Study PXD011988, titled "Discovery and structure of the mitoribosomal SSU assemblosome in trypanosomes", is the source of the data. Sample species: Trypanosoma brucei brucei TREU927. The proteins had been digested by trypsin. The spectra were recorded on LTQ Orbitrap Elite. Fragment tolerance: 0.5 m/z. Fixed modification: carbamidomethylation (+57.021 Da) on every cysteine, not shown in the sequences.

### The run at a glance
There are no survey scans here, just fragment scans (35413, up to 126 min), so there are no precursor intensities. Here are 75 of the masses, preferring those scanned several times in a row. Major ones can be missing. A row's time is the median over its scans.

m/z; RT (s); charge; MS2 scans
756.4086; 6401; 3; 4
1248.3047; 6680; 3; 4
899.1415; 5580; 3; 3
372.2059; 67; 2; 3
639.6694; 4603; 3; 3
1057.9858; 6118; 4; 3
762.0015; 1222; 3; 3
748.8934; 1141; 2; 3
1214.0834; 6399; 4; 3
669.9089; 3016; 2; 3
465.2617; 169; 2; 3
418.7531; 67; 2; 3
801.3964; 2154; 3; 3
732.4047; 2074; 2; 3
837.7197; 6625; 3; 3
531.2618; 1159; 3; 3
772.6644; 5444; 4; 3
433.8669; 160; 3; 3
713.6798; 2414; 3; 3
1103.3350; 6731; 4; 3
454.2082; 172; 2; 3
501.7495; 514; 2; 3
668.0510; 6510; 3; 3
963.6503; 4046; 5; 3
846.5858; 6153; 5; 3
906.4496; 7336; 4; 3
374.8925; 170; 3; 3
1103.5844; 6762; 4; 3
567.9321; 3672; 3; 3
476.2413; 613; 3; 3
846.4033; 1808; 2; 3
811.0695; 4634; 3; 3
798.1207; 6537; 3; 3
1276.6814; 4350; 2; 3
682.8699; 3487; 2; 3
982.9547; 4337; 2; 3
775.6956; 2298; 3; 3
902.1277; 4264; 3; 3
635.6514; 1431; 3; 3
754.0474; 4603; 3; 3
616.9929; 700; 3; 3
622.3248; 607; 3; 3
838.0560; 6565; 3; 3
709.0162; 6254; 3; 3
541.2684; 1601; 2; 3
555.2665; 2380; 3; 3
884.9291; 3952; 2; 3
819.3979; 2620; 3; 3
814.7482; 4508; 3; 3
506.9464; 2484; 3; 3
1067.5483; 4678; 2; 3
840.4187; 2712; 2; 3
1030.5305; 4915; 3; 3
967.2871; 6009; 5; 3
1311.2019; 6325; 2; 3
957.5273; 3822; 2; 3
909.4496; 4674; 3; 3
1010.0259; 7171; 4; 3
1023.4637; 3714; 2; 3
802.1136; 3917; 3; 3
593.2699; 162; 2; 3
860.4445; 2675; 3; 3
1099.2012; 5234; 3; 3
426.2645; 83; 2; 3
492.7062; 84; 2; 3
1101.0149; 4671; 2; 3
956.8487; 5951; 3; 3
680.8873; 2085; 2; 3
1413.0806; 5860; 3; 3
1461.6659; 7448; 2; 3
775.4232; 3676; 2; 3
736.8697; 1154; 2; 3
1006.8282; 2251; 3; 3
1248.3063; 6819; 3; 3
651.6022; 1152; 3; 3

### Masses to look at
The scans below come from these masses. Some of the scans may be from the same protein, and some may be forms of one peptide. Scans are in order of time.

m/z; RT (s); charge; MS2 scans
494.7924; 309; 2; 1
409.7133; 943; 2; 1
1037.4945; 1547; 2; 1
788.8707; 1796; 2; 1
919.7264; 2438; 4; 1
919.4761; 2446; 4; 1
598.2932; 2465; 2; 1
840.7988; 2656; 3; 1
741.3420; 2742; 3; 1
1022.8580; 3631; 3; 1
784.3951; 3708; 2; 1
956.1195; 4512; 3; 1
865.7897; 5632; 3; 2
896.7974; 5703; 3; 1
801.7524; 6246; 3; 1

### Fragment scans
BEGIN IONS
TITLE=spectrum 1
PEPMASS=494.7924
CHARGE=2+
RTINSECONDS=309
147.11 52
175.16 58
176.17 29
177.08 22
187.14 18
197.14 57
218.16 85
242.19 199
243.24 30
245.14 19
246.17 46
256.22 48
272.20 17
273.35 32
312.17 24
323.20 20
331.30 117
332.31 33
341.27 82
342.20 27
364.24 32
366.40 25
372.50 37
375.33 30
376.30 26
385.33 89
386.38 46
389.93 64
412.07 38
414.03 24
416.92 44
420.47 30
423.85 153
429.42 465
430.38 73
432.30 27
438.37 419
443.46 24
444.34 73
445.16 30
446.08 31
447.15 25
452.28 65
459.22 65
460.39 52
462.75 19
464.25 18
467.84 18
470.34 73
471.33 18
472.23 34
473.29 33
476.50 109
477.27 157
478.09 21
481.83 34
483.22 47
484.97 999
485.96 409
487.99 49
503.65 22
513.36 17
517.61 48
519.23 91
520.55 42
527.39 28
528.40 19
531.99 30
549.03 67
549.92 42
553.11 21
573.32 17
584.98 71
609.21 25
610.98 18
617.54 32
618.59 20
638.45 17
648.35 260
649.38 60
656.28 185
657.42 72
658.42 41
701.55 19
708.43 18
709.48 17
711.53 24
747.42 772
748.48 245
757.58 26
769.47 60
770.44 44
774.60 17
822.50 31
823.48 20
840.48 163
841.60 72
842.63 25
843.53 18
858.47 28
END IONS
Putative peptide: IKVESTVGR [almost certain]
Source protein: Uncharacterized protein (Tb09.160.1310, Q38FQ5)
Fragment ions: 747.42 = y7, 429.42 = y8-H2O++, 438.37 = y8++, 648.35 = y6, 748.48 = y7 isotope, 242.19 = b2, 331.30 = y3, 519.23 = y5, 341.27 = b3, 470.34 = b4, 452.28 = b4-H2O, 649.38 = y6 isotope, 175.16 = y1, 858.47 = y8-NH3, 432.30 = y4, 471.33 = b4 isotope

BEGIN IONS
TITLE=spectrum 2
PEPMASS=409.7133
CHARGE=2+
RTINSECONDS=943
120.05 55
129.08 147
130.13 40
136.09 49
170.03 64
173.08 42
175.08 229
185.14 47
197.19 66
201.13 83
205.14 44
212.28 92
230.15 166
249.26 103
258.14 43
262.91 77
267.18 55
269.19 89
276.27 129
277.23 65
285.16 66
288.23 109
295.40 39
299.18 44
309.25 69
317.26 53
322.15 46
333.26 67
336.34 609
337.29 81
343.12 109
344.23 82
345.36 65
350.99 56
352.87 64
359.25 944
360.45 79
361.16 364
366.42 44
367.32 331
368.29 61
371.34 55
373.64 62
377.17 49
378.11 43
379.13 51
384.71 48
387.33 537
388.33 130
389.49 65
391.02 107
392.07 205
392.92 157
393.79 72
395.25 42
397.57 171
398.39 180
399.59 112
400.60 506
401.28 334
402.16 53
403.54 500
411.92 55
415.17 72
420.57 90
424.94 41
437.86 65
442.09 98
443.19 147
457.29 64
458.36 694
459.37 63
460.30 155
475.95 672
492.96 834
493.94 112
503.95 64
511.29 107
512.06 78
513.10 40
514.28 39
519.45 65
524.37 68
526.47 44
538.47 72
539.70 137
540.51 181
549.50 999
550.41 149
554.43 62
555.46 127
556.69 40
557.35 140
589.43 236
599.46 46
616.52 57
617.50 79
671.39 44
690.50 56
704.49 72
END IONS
Putative peptide: M(ox)NPTALR [highly likely]
Source protein: Cyclin 6 (Tb11.01.8460, Q381B4)
Fragment ions: 359.25 = y3, 336.34 = y6++, 400.60 = precursor-H2O++, 175.08 = y1, 460.30 = y4, 443.19 = b4-NH3, 557.35 = y5, 288.23 = y2, 442.09 = b4-H2O, 360.45 = y3 isotope, 120.05 = a1, 671.39 = y6

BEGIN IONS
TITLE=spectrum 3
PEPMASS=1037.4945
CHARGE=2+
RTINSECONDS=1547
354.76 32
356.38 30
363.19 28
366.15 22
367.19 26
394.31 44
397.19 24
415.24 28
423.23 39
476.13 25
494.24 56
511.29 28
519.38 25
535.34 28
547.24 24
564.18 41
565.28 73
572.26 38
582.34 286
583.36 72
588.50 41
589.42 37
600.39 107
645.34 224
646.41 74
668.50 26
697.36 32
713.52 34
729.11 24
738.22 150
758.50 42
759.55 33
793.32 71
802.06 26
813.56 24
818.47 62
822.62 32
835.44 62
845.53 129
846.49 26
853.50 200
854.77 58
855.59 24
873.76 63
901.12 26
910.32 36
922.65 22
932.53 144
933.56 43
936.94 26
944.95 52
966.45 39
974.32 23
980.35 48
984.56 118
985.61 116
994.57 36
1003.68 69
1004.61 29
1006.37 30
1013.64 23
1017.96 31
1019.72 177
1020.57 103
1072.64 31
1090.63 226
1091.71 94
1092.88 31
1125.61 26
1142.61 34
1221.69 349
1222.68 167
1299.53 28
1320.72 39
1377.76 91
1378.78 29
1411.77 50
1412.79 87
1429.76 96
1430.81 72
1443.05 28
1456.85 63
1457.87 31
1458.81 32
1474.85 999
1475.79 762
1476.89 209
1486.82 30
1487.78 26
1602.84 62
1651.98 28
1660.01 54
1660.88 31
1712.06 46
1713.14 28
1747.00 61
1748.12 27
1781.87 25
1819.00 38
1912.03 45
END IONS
Putative peptide: GGAAASGQPGVMSASSLGGPASEK [almost certain]
Source protein: Uncharacterized protein (Tb09.160.1310, Q38FQ5)
Fragment ions: 1474.85 = y16, 1475.79 = y16 isotope, 1221.69 = y13, 582.34 = b8-H2O, 1090.63 = y12, 645.34 = y7, 853.50 = b11, 1222.68 = y13 isotope, 738.22 = y16++, 932.53 = y10, 845.53 = y9, 984.56 = b12, 600.39 = b8, 1429.76 = b17, 1091.71 = y12 isotope, 1377.76 = y15, 1412.79 = b17-NH3, 646.41 = y7 isotope, 1430.81 = b17 isotope, 1003.68 = y11, 1456.85 = y16-H2O, 835.44 = b11-H2O, 1602.84 = y17, 1747.00 = y19, 1660.01 = y18, 1411.77 = b17-H2O, 933.56 = y10 isotope, 758.50 = y8, 588.50 = y6, 1320.72 = y14, 966.45 = b12-H2O, 1142.61 = b14, 1458.81 = a18, 697.36 = b9, 1660.88 = y18 isotope, 1072.64 = y12-H2O, 1486.82 = b18, 1004.61 = y11 isotope, 1378.78 = y15 isotope, 415.24 = b6, 363.19 = y3, 1748.12 = y19 isotope, 1125.61 = b14-NH3, 802.06 = y17++, 1487.78 = b18 isotope, 846.49 = y9 isotope, 1781.87 = b22-NH3, 397.19 = b6-H2O

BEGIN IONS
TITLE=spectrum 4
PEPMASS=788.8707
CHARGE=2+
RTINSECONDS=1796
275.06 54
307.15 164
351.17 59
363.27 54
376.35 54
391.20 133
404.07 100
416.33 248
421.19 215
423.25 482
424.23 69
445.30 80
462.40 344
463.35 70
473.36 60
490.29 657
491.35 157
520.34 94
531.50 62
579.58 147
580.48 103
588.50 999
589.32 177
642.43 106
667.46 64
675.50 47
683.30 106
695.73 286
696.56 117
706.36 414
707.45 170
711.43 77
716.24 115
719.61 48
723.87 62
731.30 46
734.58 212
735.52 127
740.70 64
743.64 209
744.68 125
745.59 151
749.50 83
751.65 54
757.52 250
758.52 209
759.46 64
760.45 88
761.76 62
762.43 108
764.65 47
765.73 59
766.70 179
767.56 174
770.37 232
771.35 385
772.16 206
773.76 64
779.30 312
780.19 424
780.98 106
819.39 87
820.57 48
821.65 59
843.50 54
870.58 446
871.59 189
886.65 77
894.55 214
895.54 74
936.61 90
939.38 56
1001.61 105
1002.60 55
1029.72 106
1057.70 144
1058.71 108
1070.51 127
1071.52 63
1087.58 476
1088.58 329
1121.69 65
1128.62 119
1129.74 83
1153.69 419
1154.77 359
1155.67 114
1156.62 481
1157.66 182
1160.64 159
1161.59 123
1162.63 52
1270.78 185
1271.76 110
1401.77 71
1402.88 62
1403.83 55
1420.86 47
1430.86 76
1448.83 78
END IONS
Putative peptide: RYAVPFCYVNCK [almost certain]
Source protein: Uncharacterized protein (Tb09.160.1310, Q38FQ5)
Fragment ions: 490.29 = b4, 1156.62 = b9, 1087.58 = y8, 780.19 = precursor-H2O++, 462.40 = a4, 1088.58 = y8 isotope, 421.19 = y3, 894.55 = b7, 734.58 = b6, 1270.78 = b10, 1157.66 = b9 isotope, 307.15 = y2, 491.35 = b4 isotope, 1057.70 = b8, 391.20 = b3, 1070.51 = y8-NH3, 735.52 = b6 isotope, 1271.76 = b10 isotope, 1058.71 = b8 isotope, 683.30 = y5, 520.34 = y4, 1430.86 = b11, 895.54 = b7 isotope, 1071.52 = y8-NH3 isotope, 473.36 = b4-NH3, 363.27 = a3, 843.50 = y6, 1420.86 = y11

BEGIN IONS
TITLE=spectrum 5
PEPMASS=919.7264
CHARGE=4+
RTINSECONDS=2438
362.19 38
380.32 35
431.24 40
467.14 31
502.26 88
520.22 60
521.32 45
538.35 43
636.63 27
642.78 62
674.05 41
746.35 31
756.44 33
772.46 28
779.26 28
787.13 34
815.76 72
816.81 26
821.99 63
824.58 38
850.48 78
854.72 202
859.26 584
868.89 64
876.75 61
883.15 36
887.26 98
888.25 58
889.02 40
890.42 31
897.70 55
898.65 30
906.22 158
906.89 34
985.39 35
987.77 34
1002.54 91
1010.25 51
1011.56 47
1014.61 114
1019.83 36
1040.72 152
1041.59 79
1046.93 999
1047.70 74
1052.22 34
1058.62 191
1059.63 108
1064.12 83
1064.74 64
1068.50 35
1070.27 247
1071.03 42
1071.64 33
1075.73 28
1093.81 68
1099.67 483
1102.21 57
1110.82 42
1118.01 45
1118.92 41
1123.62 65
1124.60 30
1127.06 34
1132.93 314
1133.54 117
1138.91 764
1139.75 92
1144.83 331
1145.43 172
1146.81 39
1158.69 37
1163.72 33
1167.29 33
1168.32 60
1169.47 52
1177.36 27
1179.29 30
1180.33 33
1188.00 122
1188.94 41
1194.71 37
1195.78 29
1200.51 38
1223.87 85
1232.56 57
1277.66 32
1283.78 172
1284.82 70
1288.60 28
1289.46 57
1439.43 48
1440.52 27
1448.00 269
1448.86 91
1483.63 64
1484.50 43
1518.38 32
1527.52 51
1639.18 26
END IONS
Putative peptide: ELHSAPSTYLIQTSQHEVNQKPQPLVLYNDPK via the M+1 peak [more likely than not]
Source protein: Uncharacterized protein (Tb09.160.1310, Q38FQ5), if the peptide is right
Fragment ions: 1046.93 = y27+++, 1099.67 = b10, 1144.83 = b30+++, 1132.93 = b20++, 1070.27 = y28+++, 1058.62 = y9, 1283.78 = y11, 1040.72 = y9-H2O or y27-H2O+++, 1188.00 = b21-H2O++ or b21-NH3++, 1014.61 = y26+++, 1059.63 = y9 isotope, 1002.54 = b18-H2O++, 1284.82 = y11 isotope, 1168.32 = y20++, 1010.25 = y17++, 1011.56 = b18++, 538.35 = b5, 1194.71 = b11-H2O, 380.32 = b3, 467.14 = b4, 1195.78 = b11-H2O isotope

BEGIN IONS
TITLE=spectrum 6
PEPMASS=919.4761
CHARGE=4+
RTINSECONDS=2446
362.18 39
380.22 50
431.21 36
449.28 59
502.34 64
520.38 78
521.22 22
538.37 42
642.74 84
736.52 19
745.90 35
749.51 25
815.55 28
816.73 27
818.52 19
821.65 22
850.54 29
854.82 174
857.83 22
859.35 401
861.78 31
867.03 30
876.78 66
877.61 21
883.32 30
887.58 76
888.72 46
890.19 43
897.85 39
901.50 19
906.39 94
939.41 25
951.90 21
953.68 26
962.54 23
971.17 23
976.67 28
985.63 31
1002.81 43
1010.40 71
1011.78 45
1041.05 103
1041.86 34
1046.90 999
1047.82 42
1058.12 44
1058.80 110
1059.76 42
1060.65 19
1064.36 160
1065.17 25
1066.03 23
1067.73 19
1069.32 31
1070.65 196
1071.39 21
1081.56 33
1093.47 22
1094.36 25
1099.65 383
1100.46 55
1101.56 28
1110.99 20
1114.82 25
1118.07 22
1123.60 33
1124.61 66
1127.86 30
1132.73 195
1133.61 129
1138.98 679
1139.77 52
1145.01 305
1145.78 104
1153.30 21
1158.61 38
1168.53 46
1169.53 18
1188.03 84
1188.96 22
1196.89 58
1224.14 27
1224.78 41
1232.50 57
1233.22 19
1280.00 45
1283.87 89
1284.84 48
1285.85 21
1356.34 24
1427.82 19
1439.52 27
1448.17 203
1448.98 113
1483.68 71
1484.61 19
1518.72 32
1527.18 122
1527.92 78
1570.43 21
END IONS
Putative peptide: ELHSAPSTYLIQTSQHEVNQKPQPLVLYNDPK [almost certain]
Source protein: Uncharacterized protein (Tb09.160.1310, Q38FQ5)
Fragment ions: 1046.90 = y27+++, 1099.65 = b10, 1145.01 = b30+++ or y30+++, 1070.65 = y28+++, 1132.73 = b20++, 1058.80 = y9, 1283.87 = y11, 642.74 = y11++, 520.38 = b5-H2O, 1010.40 = y17++, 1196.89 = b21++, 1232.50 = y21++, 1100.46 = b10 isotope, 380.22 = b3, 1284.84 = y11 isotope, 1011.78 = b18++, 538.37 = b5, 1059.76 = y9 isotope, 749.51 = y6, 521.22 = b5-H2O isotope

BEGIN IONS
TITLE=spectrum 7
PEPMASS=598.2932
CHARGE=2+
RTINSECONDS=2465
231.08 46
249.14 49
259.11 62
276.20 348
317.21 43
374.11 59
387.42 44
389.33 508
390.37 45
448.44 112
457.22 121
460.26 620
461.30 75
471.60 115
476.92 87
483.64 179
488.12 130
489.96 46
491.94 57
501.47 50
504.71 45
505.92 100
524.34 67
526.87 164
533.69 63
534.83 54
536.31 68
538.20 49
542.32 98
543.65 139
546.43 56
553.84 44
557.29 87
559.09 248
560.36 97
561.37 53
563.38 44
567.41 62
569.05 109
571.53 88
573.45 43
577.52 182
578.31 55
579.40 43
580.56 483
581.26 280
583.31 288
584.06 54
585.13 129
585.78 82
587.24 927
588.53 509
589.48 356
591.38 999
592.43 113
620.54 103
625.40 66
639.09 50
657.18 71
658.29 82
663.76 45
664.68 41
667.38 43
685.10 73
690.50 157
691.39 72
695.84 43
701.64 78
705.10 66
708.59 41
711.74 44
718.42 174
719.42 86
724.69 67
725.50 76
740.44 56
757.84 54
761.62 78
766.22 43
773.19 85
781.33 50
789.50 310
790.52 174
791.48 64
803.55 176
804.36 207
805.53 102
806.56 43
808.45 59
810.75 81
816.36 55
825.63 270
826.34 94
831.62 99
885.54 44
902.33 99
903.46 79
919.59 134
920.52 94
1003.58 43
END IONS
Putative peptide: EFDNVMALTR [almost certain]
Source protein: Uncharacterized protein (Tb09.160.1310, Q38FQ5)
Fragment ions: 591.38 = y5, 587.24 = b5-H2O, 460.26 = y4, 389.33 = y3, 276.20 = y2, 789.50 = b7-H2O, 804.36 = y7, 790.52 = b7-H2O isotope, 718.42 = b6-H2O, 690.50 = y6, 919.59 = y8, 488.12 = b4-H2O, 592.43 = y5 isotope, 805.53 = y7 isotope, 719.42 = b6-H2O isotope, 461.30 = y4 isotope, 691.39 = y6 isotope, 374.11 = b3-H2O, 249.14 = a2, 390.37 = y3 isotope, 573.45 = y5-H2O, 1003.58 = b9-H2O

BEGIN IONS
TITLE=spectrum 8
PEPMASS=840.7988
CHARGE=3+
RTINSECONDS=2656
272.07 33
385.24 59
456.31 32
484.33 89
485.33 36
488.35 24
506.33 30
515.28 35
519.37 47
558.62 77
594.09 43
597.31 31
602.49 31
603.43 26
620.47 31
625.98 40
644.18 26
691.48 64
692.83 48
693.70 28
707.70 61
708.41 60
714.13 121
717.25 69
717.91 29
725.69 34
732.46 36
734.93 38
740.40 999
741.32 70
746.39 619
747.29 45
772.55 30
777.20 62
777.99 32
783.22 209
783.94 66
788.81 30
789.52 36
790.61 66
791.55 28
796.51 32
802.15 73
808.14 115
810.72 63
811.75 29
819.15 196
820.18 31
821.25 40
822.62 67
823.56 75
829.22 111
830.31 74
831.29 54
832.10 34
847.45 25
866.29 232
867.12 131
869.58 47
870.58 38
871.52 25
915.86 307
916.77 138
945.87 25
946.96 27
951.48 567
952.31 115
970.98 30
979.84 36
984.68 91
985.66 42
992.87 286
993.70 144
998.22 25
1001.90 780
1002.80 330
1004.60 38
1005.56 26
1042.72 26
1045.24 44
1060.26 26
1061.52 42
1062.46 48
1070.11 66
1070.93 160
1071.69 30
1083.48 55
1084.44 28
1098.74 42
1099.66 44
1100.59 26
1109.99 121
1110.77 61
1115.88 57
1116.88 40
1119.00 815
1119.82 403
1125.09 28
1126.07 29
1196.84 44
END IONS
Putative peptide: VGQPHTAVAQFVVAPLVTNYRPR [almost certain]
Source protein: Uncharacterized protein (Tb09.160.1310, Q38FQ5)
Fragment ions: 1119.00 = y20++, 1001.90 = y18++, 746.39 = y20+++, 951.48 = y17++, 915.86 = y16++, 992.87 = y18-H2O++ or y18-NH3++, 866.29 = y15++, 714.13 = y19+++, 1109.99 = y20-H2O++ or y20-NH3++, 808.14 = y22+++ or b16++, 691.48 = b7, 519.37 = b5

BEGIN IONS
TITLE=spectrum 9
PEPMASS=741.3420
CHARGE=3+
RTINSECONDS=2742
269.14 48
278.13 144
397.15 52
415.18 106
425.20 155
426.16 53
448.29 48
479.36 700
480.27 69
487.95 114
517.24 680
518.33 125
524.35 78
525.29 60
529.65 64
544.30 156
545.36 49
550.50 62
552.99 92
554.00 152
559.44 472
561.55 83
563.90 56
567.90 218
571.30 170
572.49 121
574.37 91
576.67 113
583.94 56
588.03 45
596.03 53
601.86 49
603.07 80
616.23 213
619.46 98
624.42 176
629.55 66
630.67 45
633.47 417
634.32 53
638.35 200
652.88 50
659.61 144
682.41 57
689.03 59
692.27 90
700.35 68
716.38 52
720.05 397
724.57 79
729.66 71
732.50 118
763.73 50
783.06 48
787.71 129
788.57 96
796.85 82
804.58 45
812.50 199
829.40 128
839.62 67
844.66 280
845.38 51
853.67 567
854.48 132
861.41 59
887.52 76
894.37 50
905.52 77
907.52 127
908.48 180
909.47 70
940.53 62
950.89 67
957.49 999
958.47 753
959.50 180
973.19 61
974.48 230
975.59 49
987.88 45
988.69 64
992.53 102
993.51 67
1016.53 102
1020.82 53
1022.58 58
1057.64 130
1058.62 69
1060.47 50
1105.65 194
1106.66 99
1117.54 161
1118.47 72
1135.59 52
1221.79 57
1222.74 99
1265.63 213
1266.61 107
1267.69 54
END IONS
Putative peptide: EYRDEVLSLCPDEVPNMR [almost certain]
Source protein: Uncharacterized protein (Tb09.160.1310, Q38FQ5)
Fragment ions: 957.49 = y8, 958.47 = y8 isotope, 479.36 = y8++, 517.24 = y4, 853.67 = b14++, 559.44 = y9++, 633.47 = b10++, 844.66 = b14-H2O++, 974.48 = b8-H2O, 616.23 = y5 or y10++, 1265.63 = b10, 1105.65 = b9, 624.42 = b10-H2O++, 1117.54 = y9, 544.30 = b9-H2O++, 659.61 = y11++, 518.33 = y4 isotope, 1266.61 = b10 isotope, 992.53 = b8, 1106.66 = b9 isotope, 905.52 = b7, 1118.47 = y9 isotope, 993.51 = b8 isotope, 975.59 = b8-H2O isotope

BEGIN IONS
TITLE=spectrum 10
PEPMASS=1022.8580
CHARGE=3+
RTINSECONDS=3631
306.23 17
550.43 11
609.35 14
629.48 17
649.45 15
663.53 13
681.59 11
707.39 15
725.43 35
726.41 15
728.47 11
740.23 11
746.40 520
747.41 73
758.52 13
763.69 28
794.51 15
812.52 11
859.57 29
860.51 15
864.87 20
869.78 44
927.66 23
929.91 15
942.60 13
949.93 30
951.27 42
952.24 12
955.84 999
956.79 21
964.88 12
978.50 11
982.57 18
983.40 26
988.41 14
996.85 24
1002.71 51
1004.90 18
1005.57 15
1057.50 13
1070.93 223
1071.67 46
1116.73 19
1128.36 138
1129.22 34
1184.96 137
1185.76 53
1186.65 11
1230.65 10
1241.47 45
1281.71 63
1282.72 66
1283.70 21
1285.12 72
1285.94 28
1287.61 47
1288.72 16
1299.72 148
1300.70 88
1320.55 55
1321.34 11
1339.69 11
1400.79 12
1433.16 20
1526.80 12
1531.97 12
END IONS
Putative peptide: TTPGAASILDPAAYPDLPGCDVVRPLQSGK [highly likely]
Source protein: Uncharacterized protein (Tb09.160.1310, Q38FQ5)
Fragment ions: 955.84 = y28+++, 746.40 = y21-H2O+++, 1070.93 = y20++, 1128.36 = y21++, 1184.96 = y22++, 1285.12 = y24++, 1320.55 = y25++, 869.78 = y16++, 951.27 = y17++, 763.69 = y14++, 927.66 = b10, 1433.16 = y28++

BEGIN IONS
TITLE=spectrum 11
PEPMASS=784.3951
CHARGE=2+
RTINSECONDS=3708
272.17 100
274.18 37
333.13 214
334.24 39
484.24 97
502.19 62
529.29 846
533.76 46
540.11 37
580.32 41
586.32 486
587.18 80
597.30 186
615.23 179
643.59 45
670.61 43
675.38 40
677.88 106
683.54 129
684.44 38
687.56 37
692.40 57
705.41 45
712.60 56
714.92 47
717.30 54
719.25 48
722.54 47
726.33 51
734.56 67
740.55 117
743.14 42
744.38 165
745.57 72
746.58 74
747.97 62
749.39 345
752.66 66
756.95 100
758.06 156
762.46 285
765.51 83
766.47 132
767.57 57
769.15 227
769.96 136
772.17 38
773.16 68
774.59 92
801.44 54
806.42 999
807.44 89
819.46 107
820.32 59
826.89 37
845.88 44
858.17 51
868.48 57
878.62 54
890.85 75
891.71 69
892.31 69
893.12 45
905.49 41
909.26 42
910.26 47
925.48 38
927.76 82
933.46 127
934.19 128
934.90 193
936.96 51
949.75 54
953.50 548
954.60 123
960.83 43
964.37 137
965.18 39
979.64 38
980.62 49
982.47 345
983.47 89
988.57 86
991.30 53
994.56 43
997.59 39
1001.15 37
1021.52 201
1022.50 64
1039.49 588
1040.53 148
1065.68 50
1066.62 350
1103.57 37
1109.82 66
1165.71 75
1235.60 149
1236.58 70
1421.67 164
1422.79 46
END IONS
Putative peptide: SADEVLFGYGPVWK [almost certain]
Source protein: Uncharacterized protein (Tb09.160.1310, Q38FQ5)
Fragment ions: 806.42 = y7, 529.29 = y4, 1039.49 = b10, 953.50 = y8, 586.32 = y5, 1066.62 = y9, 982.47 = b9, 749.39 = y6, 762.46 = b7, 333.13 = y2, 1021.52 = b10-H2O, 597.30 = b6-H2O, 615.23 = b6, 744.38 = b7-H2O, 1421.67 = b13, 1235.60 = b12, 1040.53 = b10 isotope, 964.37 = b9-H2O, 954.60 = y8 isotope, 819.46 = b8, 484.24 = b5-H2O, 807.44 = y7 isotope, 983.47 = b9 isotope, 587.18 = y5 isotope, 1165.71 = y10, 745.57 = b7-H2O isotope, 1236.58 = b12 isotope, 1022.50 = b10-H2O isotope, 502.19 = b5, 820.32 = b8 isotope, 801.44 = b8-H2O, 533.76 = y9++, 1422.79 = b13 isotope, 705.41 = y12++, 965.18 = b9-H2O isotope, 274.18 = b3

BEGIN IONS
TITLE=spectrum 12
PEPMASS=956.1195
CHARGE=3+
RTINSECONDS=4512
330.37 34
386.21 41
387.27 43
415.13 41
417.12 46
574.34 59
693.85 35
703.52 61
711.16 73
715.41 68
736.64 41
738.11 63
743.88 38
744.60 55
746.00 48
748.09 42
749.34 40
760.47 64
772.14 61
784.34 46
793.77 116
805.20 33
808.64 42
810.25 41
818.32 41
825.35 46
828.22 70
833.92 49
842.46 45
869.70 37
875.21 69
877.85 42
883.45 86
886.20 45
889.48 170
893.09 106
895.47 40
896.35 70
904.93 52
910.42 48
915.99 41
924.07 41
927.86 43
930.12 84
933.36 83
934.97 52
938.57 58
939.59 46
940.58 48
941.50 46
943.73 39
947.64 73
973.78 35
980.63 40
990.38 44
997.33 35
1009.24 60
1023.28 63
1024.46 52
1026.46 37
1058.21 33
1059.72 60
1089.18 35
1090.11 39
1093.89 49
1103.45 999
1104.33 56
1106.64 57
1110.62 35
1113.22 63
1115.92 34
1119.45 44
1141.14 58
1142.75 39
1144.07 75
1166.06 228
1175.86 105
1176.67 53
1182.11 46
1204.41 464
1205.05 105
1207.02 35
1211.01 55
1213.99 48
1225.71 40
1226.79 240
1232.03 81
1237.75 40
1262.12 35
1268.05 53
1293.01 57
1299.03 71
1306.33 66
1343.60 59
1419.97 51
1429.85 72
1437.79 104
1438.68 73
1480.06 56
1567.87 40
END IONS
Putative peptide: EWVPTGDFSAFSLPDSAVAEGEGLEQK [highly likely]
Source protein: Uncharacterized protein (Tb09.160.1310, Q38FQ5)
Fragment ions: 1226.79 = y24++, 889.48 = y8, 1175.86 = b23++, 1437.79 = b13, 1232.03 = b24++, 1438.68 = b13 isotope, 1429.85 = y14, 760.47 = y7, 703.52 = y6, 772.14 = y15++, 1059.72 = y10, 574.34 = y5, 1237.75 = b11

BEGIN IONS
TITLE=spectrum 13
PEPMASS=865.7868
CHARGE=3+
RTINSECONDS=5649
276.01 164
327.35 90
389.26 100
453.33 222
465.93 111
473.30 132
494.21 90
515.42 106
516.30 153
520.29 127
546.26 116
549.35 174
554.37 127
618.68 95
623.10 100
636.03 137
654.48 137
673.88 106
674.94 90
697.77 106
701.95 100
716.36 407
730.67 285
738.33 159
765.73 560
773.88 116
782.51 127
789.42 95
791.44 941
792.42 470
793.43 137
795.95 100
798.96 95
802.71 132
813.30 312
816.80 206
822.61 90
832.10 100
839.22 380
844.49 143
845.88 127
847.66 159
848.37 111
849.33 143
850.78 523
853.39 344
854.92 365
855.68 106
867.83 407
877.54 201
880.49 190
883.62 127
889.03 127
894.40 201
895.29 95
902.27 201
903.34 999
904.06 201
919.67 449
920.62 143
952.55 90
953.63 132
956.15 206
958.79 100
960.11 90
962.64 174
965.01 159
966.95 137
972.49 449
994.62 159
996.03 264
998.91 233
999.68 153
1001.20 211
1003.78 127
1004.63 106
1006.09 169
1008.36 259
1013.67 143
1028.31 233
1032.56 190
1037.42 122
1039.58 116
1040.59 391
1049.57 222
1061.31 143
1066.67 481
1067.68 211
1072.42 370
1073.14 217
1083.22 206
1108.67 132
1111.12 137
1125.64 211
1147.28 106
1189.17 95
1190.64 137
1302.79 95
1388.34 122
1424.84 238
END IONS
Putative peptide: RVNLAPLFDAFDAVFQPIENYR [highly likely]
Source protein: Uncharacterized protein (Tb09.160.1310, Q38FQ5)
Fragment ions: 903.34 = b16++, 791.44 = y6, 765.73 = b14++, 1066.67 = y8, 792.42 = y6 isotope, 919.67 = y7, 716.36 = b13++, 839.22 = b15++, 1072.42 = b19++, 1008.36 = b18++, 1049.57 = y8-NH3, 1067.68 = y8 isotope, 920.62 = y7 isotope, 554.37 = b5, 623.10 = b11++

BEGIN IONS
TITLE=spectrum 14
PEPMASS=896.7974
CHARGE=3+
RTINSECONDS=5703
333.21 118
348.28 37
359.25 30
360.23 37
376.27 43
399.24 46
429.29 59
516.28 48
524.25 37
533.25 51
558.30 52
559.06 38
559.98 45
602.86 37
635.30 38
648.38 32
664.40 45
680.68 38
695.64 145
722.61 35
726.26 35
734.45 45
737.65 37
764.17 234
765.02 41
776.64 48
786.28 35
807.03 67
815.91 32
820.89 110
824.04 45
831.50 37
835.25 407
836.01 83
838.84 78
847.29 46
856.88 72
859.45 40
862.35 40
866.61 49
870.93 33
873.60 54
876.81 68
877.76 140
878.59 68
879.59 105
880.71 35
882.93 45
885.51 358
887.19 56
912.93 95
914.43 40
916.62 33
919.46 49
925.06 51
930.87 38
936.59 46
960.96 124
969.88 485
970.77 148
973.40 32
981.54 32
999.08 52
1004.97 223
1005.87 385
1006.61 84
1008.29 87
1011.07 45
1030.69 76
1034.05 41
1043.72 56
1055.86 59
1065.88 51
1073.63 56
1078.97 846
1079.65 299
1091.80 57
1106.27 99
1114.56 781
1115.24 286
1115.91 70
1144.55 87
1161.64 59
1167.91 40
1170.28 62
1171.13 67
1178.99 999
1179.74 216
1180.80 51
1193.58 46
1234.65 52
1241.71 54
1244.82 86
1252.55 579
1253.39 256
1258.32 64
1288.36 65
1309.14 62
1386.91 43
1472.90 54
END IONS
Putative peptide: NAFEAFANALLHSVSPFMAPLRER [almost certain]
Source protein: Uncharacterized protein (Tb09.160.1310, Q38FQ5)
Fragment ions: 1178.99 = y21++, 1078.97 = y19++, 1114.56 = y20++, 1252.55 = y22++, 969.88 = y17++, 835.25 = y22+++ or b16++, 1115.24 = b21++, 764.17 = y13++, 1004.97 = y18++, 695.64 = y12++, 960.96 = y17-H2O++ or y17-NH3++, 333.21 = b3, 820.89 = y14++, 1106.27 = b21-H2O++, 912.93 = y16++, 1144.55 = b11-H2O, 533.25 = b5

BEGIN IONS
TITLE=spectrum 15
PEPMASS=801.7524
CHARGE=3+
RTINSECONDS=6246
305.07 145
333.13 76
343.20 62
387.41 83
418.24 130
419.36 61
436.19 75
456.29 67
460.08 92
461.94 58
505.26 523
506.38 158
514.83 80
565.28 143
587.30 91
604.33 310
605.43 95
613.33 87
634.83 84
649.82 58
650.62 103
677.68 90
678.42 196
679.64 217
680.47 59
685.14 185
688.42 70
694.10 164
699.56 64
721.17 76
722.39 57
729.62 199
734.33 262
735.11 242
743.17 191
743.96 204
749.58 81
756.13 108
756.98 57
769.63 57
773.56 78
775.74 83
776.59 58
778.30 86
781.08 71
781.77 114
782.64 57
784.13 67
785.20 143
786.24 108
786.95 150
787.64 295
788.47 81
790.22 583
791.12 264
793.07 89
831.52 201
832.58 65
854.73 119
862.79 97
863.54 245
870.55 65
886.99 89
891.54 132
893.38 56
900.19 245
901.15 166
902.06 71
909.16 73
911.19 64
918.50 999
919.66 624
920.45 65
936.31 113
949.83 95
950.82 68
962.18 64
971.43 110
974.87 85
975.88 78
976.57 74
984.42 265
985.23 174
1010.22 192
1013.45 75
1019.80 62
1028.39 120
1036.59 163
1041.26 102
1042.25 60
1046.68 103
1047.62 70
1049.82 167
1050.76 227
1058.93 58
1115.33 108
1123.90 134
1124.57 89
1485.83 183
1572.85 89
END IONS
Compared with scan 14, this peptide measures about 285.14 Da lighter. Recurring here: that scan's b3 and b21++. Shifted by that mass, divided by the ion's charge: that scan's y18++ to 862.79 (y16++ here), y19++ to 936.31 (y17++ here).
Putative peptide: NAFEAFANALLHSVSPFMAPLR [highly likely]
Source protein: Uncharacterized protein (Tb09.160.1310, Q38FQ5)
Fragment ions: 918.50 = y8, 919.66 = y8 isotope, 505.26 = a5, 900.19 = b17-H2O++, 831.52 = y7, 1010.22 = b19++, 1485.83 = b14, 1049.82 = b20-H2O++, 694.10 = b13++, 786.95 = b15++, 936.31 = y17++, 971.43 = y18++, 1115.33 = b21++, 650.62 = b12++, 862.79 = y16++, 587.30 = y5, 1572.85 = b15, 974.87 = b18++, 333.13 = b3, 909.16 = b17++, 456.29 = y4, 832.58 = y7 isotope

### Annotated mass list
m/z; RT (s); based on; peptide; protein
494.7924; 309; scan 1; IKVESTVGR; Uncharacterized protein (Q38FQ5)
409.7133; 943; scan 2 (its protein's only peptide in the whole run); M(ox)NPTALR; Cyclin 6 (Q381B4) (rests on one peptide)
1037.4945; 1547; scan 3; GGAAASGQPGVMSASSLGGPASEK; Uncharacterized protein (Q38FQ5)
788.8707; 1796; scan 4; RYAVPFCYVNCK; Uncharacterized protein (Q38FQ5)
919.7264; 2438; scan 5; ELHSAPSTYLIQTSQHEVNQKPQPLVLYNDPK via the M+1 peak (uncertain); Uncharacterized protein (Q38FQ5), if the peptide is right
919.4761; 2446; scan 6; ELHSAPSTYLIQTSQHEVNQKPQPLVLYNDPK; Uncharacterized protein (Q38FQ5)
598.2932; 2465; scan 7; EFDNVMALTR; Uncharacterized protein (Q38FQ5)
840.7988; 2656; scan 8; VGQPHTAVAQFVVAPLVTNYRPR; Uncharacterized protein (Q38FQ5)
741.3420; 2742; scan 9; EYRDEVLSLCPDEVPNMR; Uncharacterized protein (Q38FQ5)
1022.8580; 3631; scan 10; TTPGAASILDPAAYPDLPGCDVVRPLQSGK; Uncharacterized protein (Q38FQ5)
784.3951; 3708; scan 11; SADEVLFGYGPVWK; Uncharacterized protein (Q38FQ5)
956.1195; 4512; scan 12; EWVPTGDFSAFSLPDSAVAEGEGLEQK; Uncharacterized protein (Q38FQ5)
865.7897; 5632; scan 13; RVNLAPLFDAFDAVFQPIENYR; Uncharacterized protein (Q38FQ5)
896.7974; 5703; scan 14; NAFEAFANALLHSVSPFMAPLRER; Uncharacterized protein (Q38FQ5)
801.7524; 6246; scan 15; NAFEAFANALLHSVSPFMAPLR; Uncharacterized protein (Q38FQ5)

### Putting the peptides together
- Scans 1, 3, 4, 6, 7, 8, 9, 10, 11, 12, 13, 14 and 15: 13 peptides of Uncharacterized protein (Tb09.160.1310, Q38FQ5). These scans cover residues 11-37, 105-114, 154-183, 267-290, 307-329, 355-398, 436-457, 462-493, 504-512 and 518-541 of its 606 residues. Scan 5 may belong here too.